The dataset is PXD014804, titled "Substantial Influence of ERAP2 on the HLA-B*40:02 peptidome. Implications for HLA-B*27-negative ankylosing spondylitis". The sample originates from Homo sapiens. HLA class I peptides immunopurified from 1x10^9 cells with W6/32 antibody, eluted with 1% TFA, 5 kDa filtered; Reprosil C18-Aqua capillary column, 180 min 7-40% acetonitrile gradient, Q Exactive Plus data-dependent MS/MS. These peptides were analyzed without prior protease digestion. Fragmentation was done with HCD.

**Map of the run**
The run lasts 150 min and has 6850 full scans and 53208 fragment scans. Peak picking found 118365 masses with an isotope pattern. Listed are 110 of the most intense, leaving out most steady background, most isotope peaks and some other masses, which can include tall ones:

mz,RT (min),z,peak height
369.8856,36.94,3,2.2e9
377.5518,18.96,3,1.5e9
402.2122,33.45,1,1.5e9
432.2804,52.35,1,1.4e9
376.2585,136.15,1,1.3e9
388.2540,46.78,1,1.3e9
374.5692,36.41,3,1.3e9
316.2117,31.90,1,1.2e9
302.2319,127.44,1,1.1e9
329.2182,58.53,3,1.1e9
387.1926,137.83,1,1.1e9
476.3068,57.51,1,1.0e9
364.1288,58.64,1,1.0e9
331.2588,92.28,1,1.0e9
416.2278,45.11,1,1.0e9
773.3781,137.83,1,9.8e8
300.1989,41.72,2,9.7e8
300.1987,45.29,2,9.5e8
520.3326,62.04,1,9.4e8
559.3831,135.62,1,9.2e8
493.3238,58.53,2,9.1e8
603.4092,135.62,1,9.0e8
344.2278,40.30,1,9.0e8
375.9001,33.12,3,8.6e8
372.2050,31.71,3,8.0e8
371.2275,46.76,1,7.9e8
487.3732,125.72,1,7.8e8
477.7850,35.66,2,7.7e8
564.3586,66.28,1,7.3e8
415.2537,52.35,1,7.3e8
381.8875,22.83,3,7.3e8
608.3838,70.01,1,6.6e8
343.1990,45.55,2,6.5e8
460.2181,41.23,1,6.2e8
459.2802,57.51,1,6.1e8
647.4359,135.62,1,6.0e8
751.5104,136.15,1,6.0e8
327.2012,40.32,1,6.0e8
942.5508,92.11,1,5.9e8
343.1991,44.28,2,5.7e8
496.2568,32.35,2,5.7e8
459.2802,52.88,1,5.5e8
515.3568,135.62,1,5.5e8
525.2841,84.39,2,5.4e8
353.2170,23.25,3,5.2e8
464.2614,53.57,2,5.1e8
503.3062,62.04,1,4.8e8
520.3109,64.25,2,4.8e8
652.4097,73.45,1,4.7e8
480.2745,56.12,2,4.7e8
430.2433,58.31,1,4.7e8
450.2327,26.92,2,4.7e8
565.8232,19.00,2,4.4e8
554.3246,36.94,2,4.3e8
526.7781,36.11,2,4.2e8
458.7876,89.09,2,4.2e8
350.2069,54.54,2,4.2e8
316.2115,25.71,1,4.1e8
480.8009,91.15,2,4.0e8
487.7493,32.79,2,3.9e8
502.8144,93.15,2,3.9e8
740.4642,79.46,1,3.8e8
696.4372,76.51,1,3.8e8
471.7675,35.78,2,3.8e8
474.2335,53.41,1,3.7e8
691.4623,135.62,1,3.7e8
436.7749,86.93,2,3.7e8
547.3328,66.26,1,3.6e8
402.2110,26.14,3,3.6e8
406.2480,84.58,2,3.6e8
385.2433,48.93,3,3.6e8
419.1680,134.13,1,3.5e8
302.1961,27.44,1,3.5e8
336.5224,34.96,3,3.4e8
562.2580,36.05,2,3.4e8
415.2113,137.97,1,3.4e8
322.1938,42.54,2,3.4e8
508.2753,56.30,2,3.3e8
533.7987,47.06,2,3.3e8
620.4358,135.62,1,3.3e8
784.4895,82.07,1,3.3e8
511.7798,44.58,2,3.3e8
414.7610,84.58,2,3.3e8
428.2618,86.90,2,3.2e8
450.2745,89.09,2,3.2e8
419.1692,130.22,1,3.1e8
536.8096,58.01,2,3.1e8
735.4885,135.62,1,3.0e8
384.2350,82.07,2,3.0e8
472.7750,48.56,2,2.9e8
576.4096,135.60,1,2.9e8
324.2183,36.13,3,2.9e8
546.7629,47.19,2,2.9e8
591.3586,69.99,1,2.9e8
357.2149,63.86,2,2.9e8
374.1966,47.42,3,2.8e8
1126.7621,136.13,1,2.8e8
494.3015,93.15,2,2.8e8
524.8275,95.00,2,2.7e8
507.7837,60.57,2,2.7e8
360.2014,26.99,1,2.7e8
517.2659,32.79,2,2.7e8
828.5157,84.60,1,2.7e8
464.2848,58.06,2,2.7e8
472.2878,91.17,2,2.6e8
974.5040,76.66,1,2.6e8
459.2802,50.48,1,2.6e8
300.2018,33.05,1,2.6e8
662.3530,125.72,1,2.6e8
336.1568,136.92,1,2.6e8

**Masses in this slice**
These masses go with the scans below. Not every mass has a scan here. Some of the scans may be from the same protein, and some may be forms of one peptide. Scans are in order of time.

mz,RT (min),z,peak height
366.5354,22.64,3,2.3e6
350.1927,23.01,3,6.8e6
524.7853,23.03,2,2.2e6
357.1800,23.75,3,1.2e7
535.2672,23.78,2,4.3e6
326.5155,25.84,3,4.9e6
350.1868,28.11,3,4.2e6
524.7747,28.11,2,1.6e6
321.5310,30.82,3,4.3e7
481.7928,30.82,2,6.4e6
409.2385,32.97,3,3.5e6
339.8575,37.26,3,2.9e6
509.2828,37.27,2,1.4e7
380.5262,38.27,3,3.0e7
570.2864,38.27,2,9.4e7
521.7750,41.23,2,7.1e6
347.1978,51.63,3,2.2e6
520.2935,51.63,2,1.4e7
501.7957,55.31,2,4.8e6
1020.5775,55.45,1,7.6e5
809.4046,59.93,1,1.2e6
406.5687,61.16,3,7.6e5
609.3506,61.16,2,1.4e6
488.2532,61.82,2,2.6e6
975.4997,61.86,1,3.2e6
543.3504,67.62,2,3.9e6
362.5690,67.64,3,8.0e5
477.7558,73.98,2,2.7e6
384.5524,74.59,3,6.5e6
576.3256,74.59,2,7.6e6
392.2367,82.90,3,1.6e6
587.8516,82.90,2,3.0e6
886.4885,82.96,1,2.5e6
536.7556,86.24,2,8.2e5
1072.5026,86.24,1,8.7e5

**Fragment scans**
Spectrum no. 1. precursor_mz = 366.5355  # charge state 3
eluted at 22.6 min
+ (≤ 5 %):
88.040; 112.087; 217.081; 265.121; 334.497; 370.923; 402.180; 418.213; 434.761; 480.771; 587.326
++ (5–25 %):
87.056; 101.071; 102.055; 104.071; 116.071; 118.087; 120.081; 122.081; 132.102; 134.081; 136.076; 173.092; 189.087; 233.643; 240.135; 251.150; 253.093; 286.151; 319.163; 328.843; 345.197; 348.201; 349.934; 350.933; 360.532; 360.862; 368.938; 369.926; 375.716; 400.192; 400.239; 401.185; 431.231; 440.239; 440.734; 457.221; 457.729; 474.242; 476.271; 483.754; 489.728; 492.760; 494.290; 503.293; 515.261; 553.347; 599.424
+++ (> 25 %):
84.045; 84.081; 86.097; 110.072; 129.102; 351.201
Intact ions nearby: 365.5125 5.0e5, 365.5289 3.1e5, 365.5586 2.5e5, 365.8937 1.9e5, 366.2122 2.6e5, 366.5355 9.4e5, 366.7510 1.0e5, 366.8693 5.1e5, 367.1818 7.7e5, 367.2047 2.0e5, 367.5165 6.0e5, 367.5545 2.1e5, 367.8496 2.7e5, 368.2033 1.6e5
Peak annotations:
m/z 84.045: E-H2O immonium
m/z 84.081: K-NH3 immonium
m/z 86.097: L/I immonium
m/z 88.040: D immonium
m/z 101.071: Q immonium
m/z 102.055: E immonium
m/z 110.072: H immonium
m/z 132.102: y1
m/z 253.093: b2
m/z 360.532: parent-H2O+++
m/z 360.862: parent-NH3+++
m/z 375.716: b6++
m/z 431.231: b7-H2O++
m/z 440.239: b7++
m/z 476.271: y4
m/z 480.771: y8++
m/z 483.754: b8++
Match: HDKIQKESL - almost certain
Protein: Uncharacterized protein C12orf60 (C12orf60, Q5U649)

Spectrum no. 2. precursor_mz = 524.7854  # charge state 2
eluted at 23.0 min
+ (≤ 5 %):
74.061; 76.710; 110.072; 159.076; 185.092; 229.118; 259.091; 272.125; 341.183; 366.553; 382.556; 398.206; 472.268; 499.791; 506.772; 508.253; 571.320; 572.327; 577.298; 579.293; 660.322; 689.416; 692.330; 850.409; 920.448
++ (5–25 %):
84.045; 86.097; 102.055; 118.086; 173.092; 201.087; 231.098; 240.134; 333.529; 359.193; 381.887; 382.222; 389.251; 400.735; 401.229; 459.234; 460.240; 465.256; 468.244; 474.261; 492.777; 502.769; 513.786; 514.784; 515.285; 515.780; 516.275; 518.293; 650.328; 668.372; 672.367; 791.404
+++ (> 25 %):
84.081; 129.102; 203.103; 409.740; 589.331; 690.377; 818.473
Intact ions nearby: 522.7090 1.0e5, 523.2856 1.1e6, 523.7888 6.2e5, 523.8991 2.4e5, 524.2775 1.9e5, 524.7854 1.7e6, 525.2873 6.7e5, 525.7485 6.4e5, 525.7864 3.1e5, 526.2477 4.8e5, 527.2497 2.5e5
Peak annotations:
m/z 74.061: a1
m/z 84.045: E-H2O immonium
m/z 84.081: K-NH3 immonium
m/z 86.097: L/I immonium
m/z 102.055: E immonium
m/z 173.092: int TA
m/z 201.087: int AE
m/z 203.103: a2
m/z 231.098: b2
m/z 341.183: b3-H2O
m/z 359.193: b3
m/z 389.251: y3
m/z 400.735: y7-H2O++
m/z 401.229: y7-NH3++
m/z 409.740: y7++
m/z 459.234: b8++
m/z 460.240: b4
m/z 465.256: y8-H2O++
m/z 474.261: y8++
m/z 515.780: parent-H2O++
m/z 516.275: parent-NH3++
m/z 518.293: y4
m/z 571.320: y5-H2O
m/z 589.331: y5
m/z 660.322: b6
m/z 672.367: y6-H2O
m/z 690.377: y6
m/z 818.473: y7
Match: TEKTAETRL - almost certain
Protein: Kinesin-like protein KIF14 (KIF14, Q15058)

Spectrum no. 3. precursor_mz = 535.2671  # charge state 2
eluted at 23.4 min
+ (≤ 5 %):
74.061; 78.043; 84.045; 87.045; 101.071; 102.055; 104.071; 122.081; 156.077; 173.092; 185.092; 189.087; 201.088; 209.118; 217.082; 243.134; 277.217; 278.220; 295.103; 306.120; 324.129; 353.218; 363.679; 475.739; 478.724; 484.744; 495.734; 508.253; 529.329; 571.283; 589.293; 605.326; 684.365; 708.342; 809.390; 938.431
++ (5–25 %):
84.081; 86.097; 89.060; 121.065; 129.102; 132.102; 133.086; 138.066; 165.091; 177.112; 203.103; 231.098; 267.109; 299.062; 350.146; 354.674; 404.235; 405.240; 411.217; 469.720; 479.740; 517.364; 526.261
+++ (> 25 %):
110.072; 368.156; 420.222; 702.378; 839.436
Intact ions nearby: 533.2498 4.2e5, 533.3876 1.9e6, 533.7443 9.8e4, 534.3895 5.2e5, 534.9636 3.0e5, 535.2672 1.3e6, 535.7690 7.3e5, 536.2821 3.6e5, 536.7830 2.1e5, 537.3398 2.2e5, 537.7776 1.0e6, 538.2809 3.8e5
Peak annotations:
m/z 74.061: a1
m/z 84.045: E-H2O immonium
m/z 86.097: L/I immonium
m/z 102.055: E immonium
m/z 110.072: H immonium
m/z 132.102: y1
m/z 189.087: int ST
m/z 203.103: a2
m/z 231.098: b2
m/z 243.134: y2-H2O
m/z 267.109: int EH
m/z 350.146: b3-H2O
m/z 354.674: b6++
m/z 368.156: b3
m/z 411.217: y7-H2O++
m/z 420.222: y7++
m/z 469.720: b8++
m/z 475.739: y8-H2O++
m/z 484.744: y8++
m/z 526.261: parent-H2O++
m/z 571.283: int PRSTE
m/z 605.326: y5
m/z 684.365: y6-H2O
m/z 702.378: y6
m/z 708.342: b6
m/z 809.390: b7
m/z 839.436: y7
m/z 938.431: b8
Match: TEHPRSTEL - almost certain
Protein: Protein SCAF11 (SCAF11, Q99590)

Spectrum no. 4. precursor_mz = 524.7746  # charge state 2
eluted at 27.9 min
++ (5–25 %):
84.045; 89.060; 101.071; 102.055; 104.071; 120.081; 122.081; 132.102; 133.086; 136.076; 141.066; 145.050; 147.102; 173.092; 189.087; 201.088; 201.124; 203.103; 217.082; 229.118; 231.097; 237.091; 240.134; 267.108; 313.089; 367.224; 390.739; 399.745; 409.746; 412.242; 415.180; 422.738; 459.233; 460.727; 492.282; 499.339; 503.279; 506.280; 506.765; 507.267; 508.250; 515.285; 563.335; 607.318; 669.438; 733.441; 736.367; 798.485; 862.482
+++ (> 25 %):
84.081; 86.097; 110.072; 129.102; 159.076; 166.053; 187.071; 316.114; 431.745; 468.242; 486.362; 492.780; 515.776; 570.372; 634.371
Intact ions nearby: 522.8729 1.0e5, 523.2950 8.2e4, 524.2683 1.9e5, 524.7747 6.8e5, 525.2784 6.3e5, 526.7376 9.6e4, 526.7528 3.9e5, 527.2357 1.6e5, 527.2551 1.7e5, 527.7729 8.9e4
Peak annotations:
m/z 84.045: E-H2O immonium
m/z 84.081: K-NH3 immonium
m/z 86.097: L/I immonium
m/z 102.055: E immonium
m/z 132.102: y1
m/z 159.076: a2
m/z 187.071: b2
m/z 316.114: b3
m/z 367.224: y6++
m/z 399.745: y7-CH4SO++
m/z 415.180: b4
m/z 422.738: y7-H2O++
m/z 431.745: y7++
m/z 459.233: b8++
m/z 492.780: parent-CH4SO++
m/z 499.339: y4-CH4SO
m/z 503.279: int AM[Oxidation]RK
m/z 515.776: parent-H2O++
m/z 563.335: y4
m/z 570.372: y5-CH4SO
m/z 634.371: y5
m/z 669.438: y6-CH4SO
m/z 733.441: y6
m/z 798.485: y7-CH4SO
m/z 862.482: y7
Match: GEEVAM[Oxidation]RKL - almost certain
Protein: Prelamin-A/C (LMNA, P02545)

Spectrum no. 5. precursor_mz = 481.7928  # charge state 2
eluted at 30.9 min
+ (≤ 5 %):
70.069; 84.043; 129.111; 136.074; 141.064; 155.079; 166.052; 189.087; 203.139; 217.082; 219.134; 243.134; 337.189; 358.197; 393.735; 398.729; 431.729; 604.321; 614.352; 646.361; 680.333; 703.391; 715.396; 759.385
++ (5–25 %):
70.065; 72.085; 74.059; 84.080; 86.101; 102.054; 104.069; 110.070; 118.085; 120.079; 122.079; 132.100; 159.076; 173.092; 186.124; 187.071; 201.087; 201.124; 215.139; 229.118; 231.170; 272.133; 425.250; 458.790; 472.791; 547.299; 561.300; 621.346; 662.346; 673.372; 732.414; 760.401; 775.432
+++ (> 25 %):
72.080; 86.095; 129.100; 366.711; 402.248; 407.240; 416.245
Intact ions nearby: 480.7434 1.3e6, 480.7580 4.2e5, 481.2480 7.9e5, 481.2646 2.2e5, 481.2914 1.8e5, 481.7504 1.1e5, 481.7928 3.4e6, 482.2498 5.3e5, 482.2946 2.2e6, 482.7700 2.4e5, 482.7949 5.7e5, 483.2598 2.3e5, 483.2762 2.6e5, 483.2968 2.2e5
Peak annotations:
m/z 72.080: V immonium
m/z 84.080: K-NH3 immonium
m/z 86.095: L/I immonium
m/z 120.079: F immonium
m/z 129.111: a1
m/z 132.100: y1
m/z 186.124: int KG
m/z 231.170: y2
m/z 272.133: b2
m/z 358.197: b6-NH3++
m/z 366.711: b6++
m/z 407.240: b7-H2O++
m/z 416.245: b7++
m/z 472.791: parent-H2O++
m/z 547.299: b4
m/z 604.321: b5
m/z 732.414: b6
Match: RDFKGKVL - highly likely
Protein: Activated RNA polymerase II transcriptional coactivator p15 (SUB1, P53999)

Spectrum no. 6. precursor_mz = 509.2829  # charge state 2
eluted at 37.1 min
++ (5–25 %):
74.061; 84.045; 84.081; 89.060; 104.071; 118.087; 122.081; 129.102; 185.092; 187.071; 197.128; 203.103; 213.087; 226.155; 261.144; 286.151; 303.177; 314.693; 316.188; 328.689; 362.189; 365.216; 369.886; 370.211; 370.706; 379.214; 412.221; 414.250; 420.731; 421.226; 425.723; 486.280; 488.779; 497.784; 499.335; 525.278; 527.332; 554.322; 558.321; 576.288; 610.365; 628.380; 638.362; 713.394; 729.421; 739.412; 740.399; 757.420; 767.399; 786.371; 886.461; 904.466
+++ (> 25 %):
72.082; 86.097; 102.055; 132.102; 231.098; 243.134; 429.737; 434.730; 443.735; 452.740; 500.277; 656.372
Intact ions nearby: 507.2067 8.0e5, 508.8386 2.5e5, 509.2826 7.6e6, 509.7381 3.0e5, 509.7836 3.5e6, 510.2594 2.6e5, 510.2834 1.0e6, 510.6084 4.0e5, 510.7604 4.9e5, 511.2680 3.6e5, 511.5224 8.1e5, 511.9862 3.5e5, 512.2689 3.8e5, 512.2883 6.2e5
Peak annotations:
m/z 74.061: T immonium
m/z 84.045: E-H2O immonium
m/z 84.081: K-NH3 immonium
m/z 86.097: L/I immonium
m/z 102.055: E immonium
m/z 132.102: y1
m/z 203.103: int ET-CO
m/z 213.087: int ET-H2O
m/z 231.098: int ET
m/z 243.134: y2-H2O
m/z 261.144: y2
m/z 286.151: b2
m/z 328.689: b5++
m/z 362.189: y3
m/z 370.211: b6-H2O++
m/z 379.214: b6++
m/z 414.250: b3
m/z 434.730: b7-H2O++
m/z 443.735: b7++
m/z 499.335: a4
m/z 500.277: parent-H2O++
m/z 527.332: b4
m/z 628.380: a5
m/z 638.362: b5-H2O
m/z 656.372: b5
m/z 729.421: a6
m/z 739.412: b6-H2O
m/z 740.399: b6-NH3
m/z 757.420: b6
m/z 886.461: b7
Match: REKIETEL - highly likely
Protein: 14-3-3 protein zeta/delta (YWHAZ, P63104)

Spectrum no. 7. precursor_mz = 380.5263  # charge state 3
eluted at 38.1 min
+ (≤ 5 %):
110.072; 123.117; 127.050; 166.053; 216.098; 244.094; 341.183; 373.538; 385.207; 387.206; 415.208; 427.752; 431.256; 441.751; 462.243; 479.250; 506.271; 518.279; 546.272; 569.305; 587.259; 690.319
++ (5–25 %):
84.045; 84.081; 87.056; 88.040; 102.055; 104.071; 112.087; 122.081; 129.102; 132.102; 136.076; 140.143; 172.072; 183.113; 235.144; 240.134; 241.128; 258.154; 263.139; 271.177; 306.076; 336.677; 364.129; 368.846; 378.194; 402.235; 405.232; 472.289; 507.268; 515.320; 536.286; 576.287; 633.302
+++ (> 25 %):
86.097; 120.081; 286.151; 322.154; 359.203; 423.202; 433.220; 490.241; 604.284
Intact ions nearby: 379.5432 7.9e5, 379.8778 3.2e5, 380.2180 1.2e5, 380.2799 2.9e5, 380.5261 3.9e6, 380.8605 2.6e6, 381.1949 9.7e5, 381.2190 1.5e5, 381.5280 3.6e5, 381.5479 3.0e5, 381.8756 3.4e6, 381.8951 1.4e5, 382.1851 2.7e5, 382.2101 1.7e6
Peak annotations:
m/z 84.045: E-H2O immonium
m/z 86.097: L/I immonium
m/z 87.056: N immonium
m/z 102.055: E immonium
m/z 112.087: R-NH3 immonium
m/z 120.081: F immonium
m/z 166.053: y1
m/z 172.072: int GN
m/z 258.154: a2
m/z 286.151: b2
m/z 322.154: y2
m/z 359.203: y3-CH4SO
m/z 415.208: b3-H2O
m/z 423.202: y3
m/z 433.220: b3
m/z 462.243: a4
m/z 472.289: y4-CH4SO
m/z 479.250: b8-NH3++
m/z 490.241: b4
m/z 518.279: y4-H2O
m/z 536.286: y4
m/z 576.287: a5
m/z 587.259: b5-NH3
m/z 604.284: b5
m/z 633.302: y5-NH3
m/z 690.319: y6-NH3
Match: REFGNLTRM[Oxidation] - almost certain
Protein: Cytochrome b-c1 complex subunit 8 (UQCRQ, O14949)

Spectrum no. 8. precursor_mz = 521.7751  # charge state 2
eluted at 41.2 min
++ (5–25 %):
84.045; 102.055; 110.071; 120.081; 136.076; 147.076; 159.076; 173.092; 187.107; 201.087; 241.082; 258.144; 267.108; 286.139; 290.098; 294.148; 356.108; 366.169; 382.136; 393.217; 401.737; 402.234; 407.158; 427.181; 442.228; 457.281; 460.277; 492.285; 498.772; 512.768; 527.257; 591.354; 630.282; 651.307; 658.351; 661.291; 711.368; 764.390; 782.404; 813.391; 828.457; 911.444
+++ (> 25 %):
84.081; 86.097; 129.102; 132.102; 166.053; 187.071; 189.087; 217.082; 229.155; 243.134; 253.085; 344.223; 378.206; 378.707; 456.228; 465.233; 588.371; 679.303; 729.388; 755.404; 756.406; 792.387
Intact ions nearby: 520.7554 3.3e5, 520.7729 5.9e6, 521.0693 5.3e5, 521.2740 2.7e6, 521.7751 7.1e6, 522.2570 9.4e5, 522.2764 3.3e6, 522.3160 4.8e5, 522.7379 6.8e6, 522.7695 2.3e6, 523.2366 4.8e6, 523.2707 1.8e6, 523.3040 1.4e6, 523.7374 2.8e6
Peak annotations:
m/z 84.045: a1
m/z 84.081: K-NH3 immonium
m/z 86.097: L/I immonium
m/z 102.055: E immonium
m/z 132.102: y1
m/z 241.082: b2
m/z 243.134: y2-H2O
m/z 344.223: y6++
m/z 356.108: b3
m/z 401.737: y7++
m/z 456.228: b8++
m/z 460.277: y4
m/z 512.768: parent-H2O++
m/z 588.371: y5
m/z 711.368: b6
m/z 764.390: b7-H2O
m/z 782.404: b7
m/z 911.444: b8
Match: [Gln->pyro-Glu]-QEDVKKAEL - almost certain
Protein: HAUS augmin-like complex subunit 1 (HAUS1, Q96CS2)
Another precursor seems to contribute: HEDPSIISM[Oxidation] (2+), giving y1 166.053, y2 253.085, b2 267.108, y3 366.169, b3 382.136, b6 679.303, b7 792.387

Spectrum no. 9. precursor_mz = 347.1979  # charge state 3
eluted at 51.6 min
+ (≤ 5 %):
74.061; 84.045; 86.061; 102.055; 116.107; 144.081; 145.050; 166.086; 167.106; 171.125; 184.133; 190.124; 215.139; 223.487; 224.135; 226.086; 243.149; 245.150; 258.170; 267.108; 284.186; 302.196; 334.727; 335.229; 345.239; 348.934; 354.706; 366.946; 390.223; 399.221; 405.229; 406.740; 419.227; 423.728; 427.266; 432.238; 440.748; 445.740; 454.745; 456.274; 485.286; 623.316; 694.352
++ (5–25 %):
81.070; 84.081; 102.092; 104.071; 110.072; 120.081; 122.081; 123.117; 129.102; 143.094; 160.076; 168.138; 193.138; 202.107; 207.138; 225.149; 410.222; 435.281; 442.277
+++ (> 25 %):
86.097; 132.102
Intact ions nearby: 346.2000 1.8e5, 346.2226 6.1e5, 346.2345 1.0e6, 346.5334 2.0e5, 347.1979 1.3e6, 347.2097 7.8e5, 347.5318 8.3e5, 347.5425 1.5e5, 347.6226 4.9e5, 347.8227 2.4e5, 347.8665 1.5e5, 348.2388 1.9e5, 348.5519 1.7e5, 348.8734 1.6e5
Peak annotations:
m/z 74.061: T immonium
m/z 84.045: E-H2O immonium
m/z 84.081: K-NH3 immonium
m/z 86.097: L/I immonium
m/z 102.055: E immonium
m/z 110.072: H immonium
m/z 132.102: y1
m/z 267.108: b2
m/z 410.222: b7-H2O++
m/z 419.227: b7++
m/z 445.740: b8-H2O++
m/z 454.745: b8++
m/z 623.316: b5
Match: HEKVELTAL - highly likely
Protein: Major facilitator superfamily domain-containing protein 12 (MFSD12, Q6NUT3)

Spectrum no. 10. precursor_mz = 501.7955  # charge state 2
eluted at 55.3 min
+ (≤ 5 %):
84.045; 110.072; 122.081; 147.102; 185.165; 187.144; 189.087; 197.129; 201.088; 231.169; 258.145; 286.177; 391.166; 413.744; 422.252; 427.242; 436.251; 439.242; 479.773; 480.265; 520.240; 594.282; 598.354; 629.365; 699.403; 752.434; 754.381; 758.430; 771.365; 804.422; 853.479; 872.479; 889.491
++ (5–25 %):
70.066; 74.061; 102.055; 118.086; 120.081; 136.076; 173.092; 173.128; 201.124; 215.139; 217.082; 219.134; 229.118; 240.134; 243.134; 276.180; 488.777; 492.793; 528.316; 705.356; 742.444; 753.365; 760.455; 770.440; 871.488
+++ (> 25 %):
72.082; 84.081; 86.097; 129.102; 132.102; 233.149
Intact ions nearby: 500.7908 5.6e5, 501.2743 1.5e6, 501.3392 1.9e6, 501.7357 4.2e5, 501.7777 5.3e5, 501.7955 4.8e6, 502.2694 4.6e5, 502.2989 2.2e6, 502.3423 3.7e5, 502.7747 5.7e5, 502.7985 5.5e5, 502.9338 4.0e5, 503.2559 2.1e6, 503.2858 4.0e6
Peak annotations:
m/z 74.061: T immonium
m/z 84.045: E-H2O immonium
m/z 84.081: K-NH3 immonium
m/z 86.097: L/I immonium
m/z 102.055: E immonium
m/z 132.102: y1
m/z 173.092: int TA
m/z 215.139: a2
m/z 233.149: y2
m/z 240.134: int EK-H2O
m/z 243.134: b2
m/z 258.145: int EK
m/z 286.177: y3-H2O
m/z 427.242: b8-H2O++
m/z 436.251: b8++
m/z 492.793: parent-H2O++
m/z 598.354: b5
m/z 699.403: b6
m/z 742.444: y7-H2O
m/z 752.434: b7-H2O
m/z 760.455: y7
m/z 770.440: b7
m/z 853.479: b8-H2O
m/z 871.488: b8
m/z 872.479: y8-NH3
m/z 889.491: y8
Match: LEKNLTATL - almost certain
Protein: HAUS augmin-like complex subunit 1 (HAUS1, Q96CS2)

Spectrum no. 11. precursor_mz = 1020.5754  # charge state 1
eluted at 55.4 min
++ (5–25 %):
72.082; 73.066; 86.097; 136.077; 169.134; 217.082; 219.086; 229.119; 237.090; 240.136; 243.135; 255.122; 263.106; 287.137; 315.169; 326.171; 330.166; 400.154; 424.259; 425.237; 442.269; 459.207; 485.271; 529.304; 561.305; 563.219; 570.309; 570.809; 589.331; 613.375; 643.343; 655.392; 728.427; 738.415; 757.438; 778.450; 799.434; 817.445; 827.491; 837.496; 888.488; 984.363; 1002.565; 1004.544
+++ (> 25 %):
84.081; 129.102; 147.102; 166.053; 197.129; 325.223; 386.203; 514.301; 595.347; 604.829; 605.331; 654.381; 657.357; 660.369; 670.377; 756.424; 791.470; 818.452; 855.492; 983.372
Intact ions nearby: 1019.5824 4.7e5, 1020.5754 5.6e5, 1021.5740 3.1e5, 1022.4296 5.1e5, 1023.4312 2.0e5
Peak annotations:
m/z 72.082: V immonium
m/z 84.081: K-NH3 immonium
m/z 86.097: L/I immonium
m/z 243.135: b2
m/z 287.137: int ASQ
m/z 315.169: int SQV
m/z 386.203: int ASQV
m/z 424.259: b4-H2O
m/z 425.237: b4-NH3
m/z 442.269: b4
m/z 529.304: b5
m/z 561.305: y5-H2O
m/z 657.357: b6
m/z 728.427: a7
m/z 738.415: b7-H2O
m/z 756.424: b7
m/z 778.450: y7
m/z 837.496: b8-H2O
m/z 855.492: b8
m/z 1002.565: parent-H2O
Match: IEKASQVVF - almost certain
Protein: Kinesin-like protein KIF14 (KIF14, Q15058)
Another precursor seems to contribute: SEIEYYAM[Oxidation] (1+), giving y1 166.053, b2 217.082, y2 237.090, b3 330.166, y3 400.154, b4 459.207, y4 563.219

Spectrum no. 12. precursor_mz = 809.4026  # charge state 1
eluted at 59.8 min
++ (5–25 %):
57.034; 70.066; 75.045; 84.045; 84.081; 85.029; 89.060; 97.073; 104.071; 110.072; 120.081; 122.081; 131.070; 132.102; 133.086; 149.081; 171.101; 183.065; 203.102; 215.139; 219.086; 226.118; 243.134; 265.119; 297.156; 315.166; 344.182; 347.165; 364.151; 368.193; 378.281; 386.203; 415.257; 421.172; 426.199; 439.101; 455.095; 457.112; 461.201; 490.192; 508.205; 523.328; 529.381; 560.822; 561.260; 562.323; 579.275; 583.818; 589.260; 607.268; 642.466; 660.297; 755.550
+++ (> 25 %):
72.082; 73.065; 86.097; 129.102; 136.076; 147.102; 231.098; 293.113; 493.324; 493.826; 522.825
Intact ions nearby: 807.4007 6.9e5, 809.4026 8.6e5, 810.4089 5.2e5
Peak annotations:
m/z 72.082: V immonium
m/z 84.045: E-H2O immonium
m/z 86.097: L/I immonium
m/z 132.102: y1
m/z 136.076: Y immonium
m/z 265.119: a2
m/z 293.113: b2
m/z 315.166: int AGSV
m/z 364.151: b3
m/z 421.172: b4
m/z 490.192: b5-H2O
m/z 508.205: b5
m/z 579.275: a6
m/z 589.260: b6-H2O
m/z 607.268: b6
m/z 660.297: b7-H2O
Match: YEAGSVAL - almost certain
Protein: Dipeptidyl peptidase 9 (DPP9, Q86TI2)

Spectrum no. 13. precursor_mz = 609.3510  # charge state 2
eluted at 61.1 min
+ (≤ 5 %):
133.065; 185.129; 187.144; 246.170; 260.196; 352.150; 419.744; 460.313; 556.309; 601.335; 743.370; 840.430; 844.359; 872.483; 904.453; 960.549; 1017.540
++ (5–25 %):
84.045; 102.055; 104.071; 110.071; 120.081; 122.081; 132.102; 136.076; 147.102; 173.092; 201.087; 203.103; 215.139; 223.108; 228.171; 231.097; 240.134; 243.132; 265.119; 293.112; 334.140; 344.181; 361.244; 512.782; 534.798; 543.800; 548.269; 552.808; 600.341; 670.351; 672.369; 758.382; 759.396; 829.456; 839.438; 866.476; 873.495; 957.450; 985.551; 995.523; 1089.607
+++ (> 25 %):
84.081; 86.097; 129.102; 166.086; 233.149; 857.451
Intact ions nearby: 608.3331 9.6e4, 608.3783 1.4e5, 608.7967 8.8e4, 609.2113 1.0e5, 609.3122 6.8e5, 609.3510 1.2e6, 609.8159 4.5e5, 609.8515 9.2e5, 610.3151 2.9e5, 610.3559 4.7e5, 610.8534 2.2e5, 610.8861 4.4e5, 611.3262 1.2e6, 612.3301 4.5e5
Peak annotations:
m/z 84.045: E-H2O immonium
m/z 84.081: K-NH3 immonium
m/z 86.097: L/I immonium
m/z 102.055: E immonium
m/z 132.102: y1
m/z 215.139: y2-H2O
m/z 233.149: y2
m/z 240.134: b2-H2O
m/z 361.244: y3
m/z 460.313: y4
m/z 534.798: b9-H2O++
m/z 543.800: b9++
m/z 600.341: parent-H2O++
m/z 758.382: b6
m/z 829.456: a7
m/z 839.438: b7-H2O
m/z 840.430: b7-NH3
m/z 857.451: b7
m/z 960.549: y8
m/z 985.551: b8
Match: KENWTVVKTL - almost certain
Protein: Chromatin assembly factor 1 subunit B (CHAF1B, Q13112)

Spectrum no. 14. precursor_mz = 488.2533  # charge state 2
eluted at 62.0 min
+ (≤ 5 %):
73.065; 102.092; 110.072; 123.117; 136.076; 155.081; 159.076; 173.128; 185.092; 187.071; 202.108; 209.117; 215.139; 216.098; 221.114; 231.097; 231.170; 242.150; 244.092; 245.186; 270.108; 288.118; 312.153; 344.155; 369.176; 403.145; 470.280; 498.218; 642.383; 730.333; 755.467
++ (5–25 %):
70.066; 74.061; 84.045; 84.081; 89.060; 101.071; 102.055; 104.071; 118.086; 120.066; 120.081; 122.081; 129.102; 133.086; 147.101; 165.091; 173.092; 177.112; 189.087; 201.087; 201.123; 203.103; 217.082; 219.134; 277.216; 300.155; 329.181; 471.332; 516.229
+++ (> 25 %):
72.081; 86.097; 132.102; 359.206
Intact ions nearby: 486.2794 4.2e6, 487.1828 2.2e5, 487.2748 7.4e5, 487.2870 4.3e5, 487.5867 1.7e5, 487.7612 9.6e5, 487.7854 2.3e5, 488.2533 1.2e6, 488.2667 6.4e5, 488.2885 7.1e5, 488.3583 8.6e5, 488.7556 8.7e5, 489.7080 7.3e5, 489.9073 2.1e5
Peak annotations:
m/z 72.081: V immonium
m/z 74.061: T immonium
m/z 84.045: E-H2O immonium
m/z 86.097: L/I immonium
m/z 101.071: Q immonium
m/z 102.055: E immonium
m/z 118.086: y1
m/z 189.087: a2
m/z 201.123: y2-H2O
m/z 217.082: b2
m/z 219.134: y2
m/z 300.155: int GEI
m/z 329.181: y3-H2O
m/z 403.145: b4
m/z 498.218: b5-H2O
m/z 516.229: b5
Match: SEGEIIQTV - highly likely
Protein: Protein SCAF11 (SCAF11, Q99590)

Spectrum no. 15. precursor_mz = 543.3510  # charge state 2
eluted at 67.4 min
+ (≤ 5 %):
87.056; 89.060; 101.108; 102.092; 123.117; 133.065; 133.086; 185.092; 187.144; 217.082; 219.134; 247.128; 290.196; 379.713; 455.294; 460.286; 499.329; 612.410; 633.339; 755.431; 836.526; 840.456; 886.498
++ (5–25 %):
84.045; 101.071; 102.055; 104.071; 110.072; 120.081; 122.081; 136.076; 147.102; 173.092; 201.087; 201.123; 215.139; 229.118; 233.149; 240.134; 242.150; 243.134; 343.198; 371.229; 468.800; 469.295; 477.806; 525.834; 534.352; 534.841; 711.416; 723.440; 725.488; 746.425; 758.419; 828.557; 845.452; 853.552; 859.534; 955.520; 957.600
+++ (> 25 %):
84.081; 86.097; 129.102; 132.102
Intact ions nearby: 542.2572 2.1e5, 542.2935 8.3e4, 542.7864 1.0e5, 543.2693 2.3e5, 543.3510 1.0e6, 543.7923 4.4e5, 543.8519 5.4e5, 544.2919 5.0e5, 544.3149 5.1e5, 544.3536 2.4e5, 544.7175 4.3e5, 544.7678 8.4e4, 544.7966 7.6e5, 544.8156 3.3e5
Peak annotations:
m/z 84.045: E-H2O immonium
m/z 84.081: K-NH3 immonium
m/z 86.097: L/I immonium
m/z 101.071: Q immonium
m/z 101.108: a1
m/z 102.055: E immonium
m/z 132.102: y1
m/z 215.139: y2-H2O
m/z 233.149: y2
m/z 240.134: b2-H2O
m/z 242.150: int LQ
m/z 243.134: int EL
m/z 343.198: y3-H2O
m/z 371.229: b3
m/z 468.800: b8-H2O++
m/z 469.295: b8-NH3++
m/z 477.806: b8++
m/z 499.329: b4
m/z 534.352: parent-H2O++
m/z 534.841: parent-NH3++
m/z 612.410: b5
m/z 725.488: b6
m/z 828.557: y7
m/z 836.526: b7-NH3
m/z 853.552: b7
m/z 957.600: y8
Match: KELKLLQTI - almost certain
Protein: Tyrosine-protein kinase CSK (CSK, P41240)

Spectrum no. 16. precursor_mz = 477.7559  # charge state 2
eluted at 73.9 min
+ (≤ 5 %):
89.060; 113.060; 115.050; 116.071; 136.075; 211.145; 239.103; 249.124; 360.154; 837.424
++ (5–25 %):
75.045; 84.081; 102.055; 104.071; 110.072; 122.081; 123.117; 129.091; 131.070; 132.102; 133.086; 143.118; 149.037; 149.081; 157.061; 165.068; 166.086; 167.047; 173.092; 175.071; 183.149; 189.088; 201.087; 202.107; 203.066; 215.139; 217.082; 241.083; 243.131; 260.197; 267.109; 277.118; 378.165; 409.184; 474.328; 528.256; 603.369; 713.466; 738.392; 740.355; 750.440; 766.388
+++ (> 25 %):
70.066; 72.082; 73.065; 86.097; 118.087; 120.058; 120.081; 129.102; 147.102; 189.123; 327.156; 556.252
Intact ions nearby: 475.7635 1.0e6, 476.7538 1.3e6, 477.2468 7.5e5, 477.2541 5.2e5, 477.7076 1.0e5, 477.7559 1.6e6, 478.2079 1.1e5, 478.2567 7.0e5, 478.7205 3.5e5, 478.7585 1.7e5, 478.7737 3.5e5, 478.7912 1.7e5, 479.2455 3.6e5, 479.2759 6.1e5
Peak annotations:
m/z 70.066: P immonium
m/z 72.082: V immonium
m/z 86.097: L/I immonium
m/z 102.055: E immonium
m/z 110.072: H immonium
m/z 118.087: y1
m/z 120.081: F immonium
m/z 173.092: int EA-CO
m/z 183.149: int PI-CO
m/z 189.123: y2
m/z 201.087: int EA
m/z 211.145: int PI
m/z 267.109: b2
m/z 327.156: b6++
m/z 409.184: b4
m/z 528.256: a5
m/z 556.252: b5
m/z 738.392: a7
m/z 766.388: b7
m/z 837.424: b8
Match: HEAAFPIAV - almost certain
Protein: mRNA export factor GLE1 (GLE1, Q53GS7)

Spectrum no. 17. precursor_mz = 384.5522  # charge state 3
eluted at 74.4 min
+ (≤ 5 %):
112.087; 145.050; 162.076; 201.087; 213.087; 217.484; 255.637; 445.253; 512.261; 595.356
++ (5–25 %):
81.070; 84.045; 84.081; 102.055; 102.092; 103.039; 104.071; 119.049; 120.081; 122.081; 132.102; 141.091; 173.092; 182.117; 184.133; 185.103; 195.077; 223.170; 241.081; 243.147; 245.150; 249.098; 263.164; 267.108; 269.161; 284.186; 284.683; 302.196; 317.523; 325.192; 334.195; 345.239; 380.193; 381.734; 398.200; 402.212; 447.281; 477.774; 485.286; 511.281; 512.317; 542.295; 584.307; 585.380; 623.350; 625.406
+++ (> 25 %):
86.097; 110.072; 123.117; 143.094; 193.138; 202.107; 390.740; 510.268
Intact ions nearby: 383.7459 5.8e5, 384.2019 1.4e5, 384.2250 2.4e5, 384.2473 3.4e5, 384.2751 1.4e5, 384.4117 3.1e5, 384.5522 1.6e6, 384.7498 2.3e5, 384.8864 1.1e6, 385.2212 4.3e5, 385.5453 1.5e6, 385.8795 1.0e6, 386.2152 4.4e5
Peak annotations:
m/z 84.045: E-H2O immonium
m/z 86.097: L/I immonium
m/z 102.055: a1
m/z 110.072: H immonium
m/z 112.087: R-NH3 immonium
m/z 132.102: y1
m/z 241.081: b2-H2O
m/z 255.637: b4-H2O++
m/z 269.161: y2
m/z 380.193: y3-H2O
m/z 381.734: y6-H2O++
m/z 390.740: y6++
m/z 398.200: y3
m/z 447.281: y7++
m/z 510.268: b4-H2O
m/z 512.317: int EIRI
m/z 623.350: b5-H2O
Match: EEIRILEHL - almost certain
Protein: Dual specificity tyrosine-phosphorylation-regulated kinase 2 (DYRK2, Q92630) (or a close relative)

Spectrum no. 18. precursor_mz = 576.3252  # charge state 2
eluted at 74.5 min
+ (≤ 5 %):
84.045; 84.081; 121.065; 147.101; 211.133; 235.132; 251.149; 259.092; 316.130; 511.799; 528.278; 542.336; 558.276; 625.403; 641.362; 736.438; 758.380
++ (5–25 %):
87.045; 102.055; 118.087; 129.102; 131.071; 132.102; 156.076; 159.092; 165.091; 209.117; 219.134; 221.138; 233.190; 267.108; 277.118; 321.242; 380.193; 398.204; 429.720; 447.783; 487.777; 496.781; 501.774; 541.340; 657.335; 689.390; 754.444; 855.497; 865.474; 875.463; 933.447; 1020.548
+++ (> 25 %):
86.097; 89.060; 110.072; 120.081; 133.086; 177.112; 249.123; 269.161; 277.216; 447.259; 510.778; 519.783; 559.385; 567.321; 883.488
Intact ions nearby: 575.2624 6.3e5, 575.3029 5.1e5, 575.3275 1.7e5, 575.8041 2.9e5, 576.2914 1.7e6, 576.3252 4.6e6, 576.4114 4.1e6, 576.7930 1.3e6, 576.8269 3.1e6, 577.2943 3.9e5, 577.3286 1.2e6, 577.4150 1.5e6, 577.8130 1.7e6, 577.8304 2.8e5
The same neutral mass as scan 17, at another charge and at about the same time. The peaks in common include scan 17's y1, y2 and y3.
Peak annotations:
m/z 84.045: E-H2O immonium
m/z 86.097: L/I immonium
m/z 102.055: a1
m/z 110.072: H immonium
m/z 132.102: y1
m/z 251.149: y2-H2O
m/z 259.092: b2
m/z 269.161: y2
m/z 380.193: y3-H2O
m/z 398.204: y3
m/z 501.774: b8-H2O++
m/z 510.778: b8++
m/z 511.799: y8++
m/z 528.278: b4
m/z 567.321: parent-H2O++
m/z 641.362: b5
m/z 736.438: b6-H2O
m/z 754.444: b6
m/z 855.497: a7
m/z 865.474: b7-H2O
m/z 883.488: b7
m/z 1020.548: b8
Match: EEIRILEHL - almost certain
Protein: Dual specificity tyrosine-phosphorylation-regulated kinase 2 (DYRK2, Q92630) (or a close relative)

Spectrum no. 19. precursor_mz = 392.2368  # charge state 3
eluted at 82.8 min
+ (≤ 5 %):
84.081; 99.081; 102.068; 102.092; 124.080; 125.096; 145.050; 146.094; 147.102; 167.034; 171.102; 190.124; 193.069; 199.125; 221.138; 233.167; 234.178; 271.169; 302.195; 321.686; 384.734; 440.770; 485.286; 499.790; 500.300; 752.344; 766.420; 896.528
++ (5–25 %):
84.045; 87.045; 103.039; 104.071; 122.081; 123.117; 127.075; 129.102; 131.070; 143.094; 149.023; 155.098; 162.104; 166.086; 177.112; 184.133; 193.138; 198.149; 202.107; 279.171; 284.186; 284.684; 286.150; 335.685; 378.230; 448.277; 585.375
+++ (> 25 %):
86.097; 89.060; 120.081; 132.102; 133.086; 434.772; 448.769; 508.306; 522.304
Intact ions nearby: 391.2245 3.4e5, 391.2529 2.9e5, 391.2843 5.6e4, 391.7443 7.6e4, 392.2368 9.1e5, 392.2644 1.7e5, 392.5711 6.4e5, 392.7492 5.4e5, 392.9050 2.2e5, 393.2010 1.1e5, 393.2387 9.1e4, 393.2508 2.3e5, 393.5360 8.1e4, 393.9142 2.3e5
Peak annotations:
m/z 84.045: E-H2O immonium
m/z 86.097: L/I immonium
m/z 120.081: F immonium
m/z 132.102: y1
m/z 279.171: y2
m/z 286.150: b2
m/z 335.685: b5++
m/z 448.769: b7++
m/z 522.304: b8++
m/z 766.420: b6-NH3
m/z 896.528: b7
Match: REERVILFL - highly likely
Protein: Acetoacetyl-CoA synthetase (AACS, Q86V21)

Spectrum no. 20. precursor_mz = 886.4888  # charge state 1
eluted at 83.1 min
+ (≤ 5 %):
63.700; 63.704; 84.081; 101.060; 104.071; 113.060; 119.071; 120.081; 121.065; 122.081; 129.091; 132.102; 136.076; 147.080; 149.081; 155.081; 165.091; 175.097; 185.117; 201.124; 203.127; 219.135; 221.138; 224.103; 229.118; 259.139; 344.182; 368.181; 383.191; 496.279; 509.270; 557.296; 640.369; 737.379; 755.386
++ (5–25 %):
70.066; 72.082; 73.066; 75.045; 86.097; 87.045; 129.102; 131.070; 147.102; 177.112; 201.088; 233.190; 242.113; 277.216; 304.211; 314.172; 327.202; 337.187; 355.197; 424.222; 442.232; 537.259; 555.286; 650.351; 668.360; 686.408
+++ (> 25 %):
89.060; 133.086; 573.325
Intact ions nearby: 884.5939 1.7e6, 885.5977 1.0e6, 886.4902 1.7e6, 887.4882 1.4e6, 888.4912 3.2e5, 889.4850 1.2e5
Peak annotations:
m/z 70.066: P immonium
m/z 86.097: L/I immonium
m/z 132.102: y1
m/z 201.088: b2
m/z 201.124: y2-H2O
m/z 219.135: y2
m/z 224.103: int PGS-H2O
m/z 242.113: int PGS
m/z 314.172: b3
m/z 355.197: int LPGS
m/z 442.232: int PGSLS
m/z 537.259: b6-H2O
m/z 555.286: b6
m/z 573.325: y6
m/z 640.369: a7
m/z 650.351: b7-H2O
m/z 668.360: b7
m/z 686.408: y7
m/z 737.379: b8-H2O
m/z 755.386: b8
Match: AELPGSLSL - highly likely
Protein: Zinc finger protein PLAGL2 (PLAGL2, Q9UPG8)

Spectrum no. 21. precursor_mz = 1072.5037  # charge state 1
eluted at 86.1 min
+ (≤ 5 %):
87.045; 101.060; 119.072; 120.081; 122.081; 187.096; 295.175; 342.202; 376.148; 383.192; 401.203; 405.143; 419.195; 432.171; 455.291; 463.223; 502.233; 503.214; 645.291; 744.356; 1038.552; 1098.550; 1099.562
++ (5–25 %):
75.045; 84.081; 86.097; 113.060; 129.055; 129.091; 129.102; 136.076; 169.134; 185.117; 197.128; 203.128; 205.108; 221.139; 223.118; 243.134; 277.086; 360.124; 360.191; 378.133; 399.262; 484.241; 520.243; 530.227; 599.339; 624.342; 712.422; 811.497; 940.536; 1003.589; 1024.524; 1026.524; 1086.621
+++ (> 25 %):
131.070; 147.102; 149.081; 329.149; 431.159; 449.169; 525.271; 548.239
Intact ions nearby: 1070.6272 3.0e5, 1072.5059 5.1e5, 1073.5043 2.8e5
Peak annotations:
m/z 120.081: F immonium
m/z 136.076: Y immonium
m/z 277.086: b2
m/z 329.149: y2
m/z 360.191: int PVY
m/z 378.133: b3
m/z 401.203: int ETAV
m/z 431.159: b4-H2O
m/z 449.169: b4
m/z 484.241: b5-CH4SO
m/z 520.243: a5
m/z 525.271: y4
m/z 530.227: b5-H2O
m/z 548.239: b5
m/z 624.342: y5
m/z 645.291: b6
m/z 744.356: b7
Match: M[Oxidation]ETAVPVYF - almost certain
Protein: BOS complex subunit NCLN (NCLN, Q969V3)

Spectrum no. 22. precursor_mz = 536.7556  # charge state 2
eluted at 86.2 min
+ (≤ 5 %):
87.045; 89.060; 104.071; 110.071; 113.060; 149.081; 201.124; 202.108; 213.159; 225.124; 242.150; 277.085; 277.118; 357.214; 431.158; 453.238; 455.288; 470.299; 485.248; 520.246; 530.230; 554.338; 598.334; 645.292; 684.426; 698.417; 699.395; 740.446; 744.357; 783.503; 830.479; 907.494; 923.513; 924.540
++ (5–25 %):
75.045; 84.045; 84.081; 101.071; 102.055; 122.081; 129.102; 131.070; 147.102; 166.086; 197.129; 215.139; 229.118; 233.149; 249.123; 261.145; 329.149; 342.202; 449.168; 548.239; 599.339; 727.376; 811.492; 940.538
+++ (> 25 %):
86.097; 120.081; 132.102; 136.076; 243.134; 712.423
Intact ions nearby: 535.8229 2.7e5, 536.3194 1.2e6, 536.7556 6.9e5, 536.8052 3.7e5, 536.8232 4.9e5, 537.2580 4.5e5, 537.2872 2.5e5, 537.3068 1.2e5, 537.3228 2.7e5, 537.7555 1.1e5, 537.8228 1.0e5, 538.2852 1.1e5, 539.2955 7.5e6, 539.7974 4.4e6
Same neutral mass as scan 21, in a different charge state and at about the same time. Recurring here: that scan's b2, b4, b5, b6, b7 and y2.
Peak annotations:
m/z 84.045: E-H2O immonium
m/z 102.055: E immonium
m/z 120.081: F immonium
m/z 136.076: Y immonium
m/z 166.086: y1
m/z 277.085: b2
m/z 329.149: y2
m/z 431.158: b4-H2O
m/z 449.168: b4
m/z 520.246: a5
m/z 530.230: b5-H2O
m/z 548.239: b5
m/z 645.292: b6
m/z 744.357: b7
Match: M[Oxidation]ETAVPVYF - almost certain
Protein: BOS complex subunit NCLN (NCLN, Q969V3)

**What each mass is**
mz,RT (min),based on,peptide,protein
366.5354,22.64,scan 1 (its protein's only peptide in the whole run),HDKIQKESL,C12orf60 (rests on one peptide)
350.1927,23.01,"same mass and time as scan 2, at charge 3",TEKTAETRL,KIF14
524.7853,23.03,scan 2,TEKTAETRL,KIF14
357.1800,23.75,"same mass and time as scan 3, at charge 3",TEHPRSTEL,SCAF11
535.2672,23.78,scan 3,TEHPRSTEL,SCAF11
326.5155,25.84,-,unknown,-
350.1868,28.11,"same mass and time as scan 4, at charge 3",GEEVAM[Oxidation]RKL,LMNA
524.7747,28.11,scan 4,GEEVAM[Oxidation]RKL,LMNA
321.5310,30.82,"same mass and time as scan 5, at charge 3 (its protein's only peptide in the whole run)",RDFKGKVL,SUB1 (rests on one peptide)
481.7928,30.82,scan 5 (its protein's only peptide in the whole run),RDFKGKVL,SUB1 (rests on one peptide)
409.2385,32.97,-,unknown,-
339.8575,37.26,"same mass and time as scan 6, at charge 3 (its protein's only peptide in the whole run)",REKIETEL,YWHAZ (rests on one peptide)
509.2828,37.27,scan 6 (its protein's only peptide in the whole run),REKIETEL,YWHAZ (rests on one peptide)
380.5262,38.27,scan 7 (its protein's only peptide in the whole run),REFGNLTRM[Oxidation],UQCRQ (rests on one peptide)
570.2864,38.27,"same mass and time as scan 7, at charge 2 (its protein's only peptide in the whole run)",REFGNLTRM[Oxidation],UQCRQ (rests on one peptide)
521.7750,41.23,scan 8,[Gln->pyro-Glu]-QEDVKKAEL,HAUS1
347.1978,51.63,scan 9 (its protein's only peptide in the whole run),HEKVELTAL,MFSD12 (rests on one peptide)
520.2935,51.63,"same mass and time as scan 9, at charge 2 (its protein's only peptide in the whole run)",HEKVELTAL,MFSD12 (rests on one peptide)
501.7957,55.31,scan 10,LEKNLTATL,HAUS1
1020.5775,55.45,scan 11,IEKASQVVF,KIF14
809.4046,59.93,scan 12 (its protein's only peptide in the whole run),YEAGSVAL,DPP9 (rests on one peptide)
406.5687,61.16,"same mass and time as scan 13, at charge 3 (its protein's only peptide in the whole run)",KENWTVVKTL,CHAF1B (rests on one peptide)
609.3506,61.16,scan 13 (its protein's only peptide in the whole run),KENWTVVKTL,CHAF1B (rests on one peptide)
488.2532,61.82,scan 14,SEGEIIQTV,SCAF11
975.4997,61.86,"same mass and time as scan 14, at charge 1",SEGEIIQTV,SCAF11
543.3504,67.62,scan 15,KELKLLQTI,CSK
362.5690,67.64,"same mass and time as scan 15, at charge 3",KELKLLQTI,CSK
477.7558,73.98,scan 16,HEAAFPIAV,GLE1
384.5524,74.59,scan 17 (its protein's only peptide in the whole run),EEIRILEHL,DYRK2 (or a close relative) (rests on one peptide)
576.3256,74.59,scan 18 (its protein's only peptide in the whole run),EEIRILEHL,DYRK2 (or a close relative) (rests on one peptide)
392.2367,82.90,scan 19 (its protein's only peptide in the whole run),REERVILFL,AACS (rests on one peptide)
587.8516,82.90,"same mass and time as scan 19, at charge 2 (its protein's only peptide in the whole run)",REERVILFL,AACS (rests on one peptide)
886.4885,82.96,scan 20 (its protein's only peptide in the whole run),AELPGSLSL,PLAGL2 (rests on one peptide)
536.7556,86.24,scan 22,M[Oxidation]ETAVPVYF,NCLN
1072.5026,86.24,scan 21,M[Oxidation]ETAVPVYF,NCLN

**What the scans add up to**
- Scans 2 and 11: 2 peptides of Kinesin-like protein KIF14 (KIF14, Q15058). These scans cover residues 111-119 and 374-382 of its 1648 residues.
- Scans 3 and 14: 2 peptides of Protein SCAF11 (SCAF11, Q99590). These scans cover residues 614-622 and 689-697 of its 1463 residues.
- Scans 8 and 10: 2 peptides of HAUS augmin-like complex subunit 1 (HAUS1, Q96CS2). These scans cover residues 143-151 and 158-166 of its 278 residues.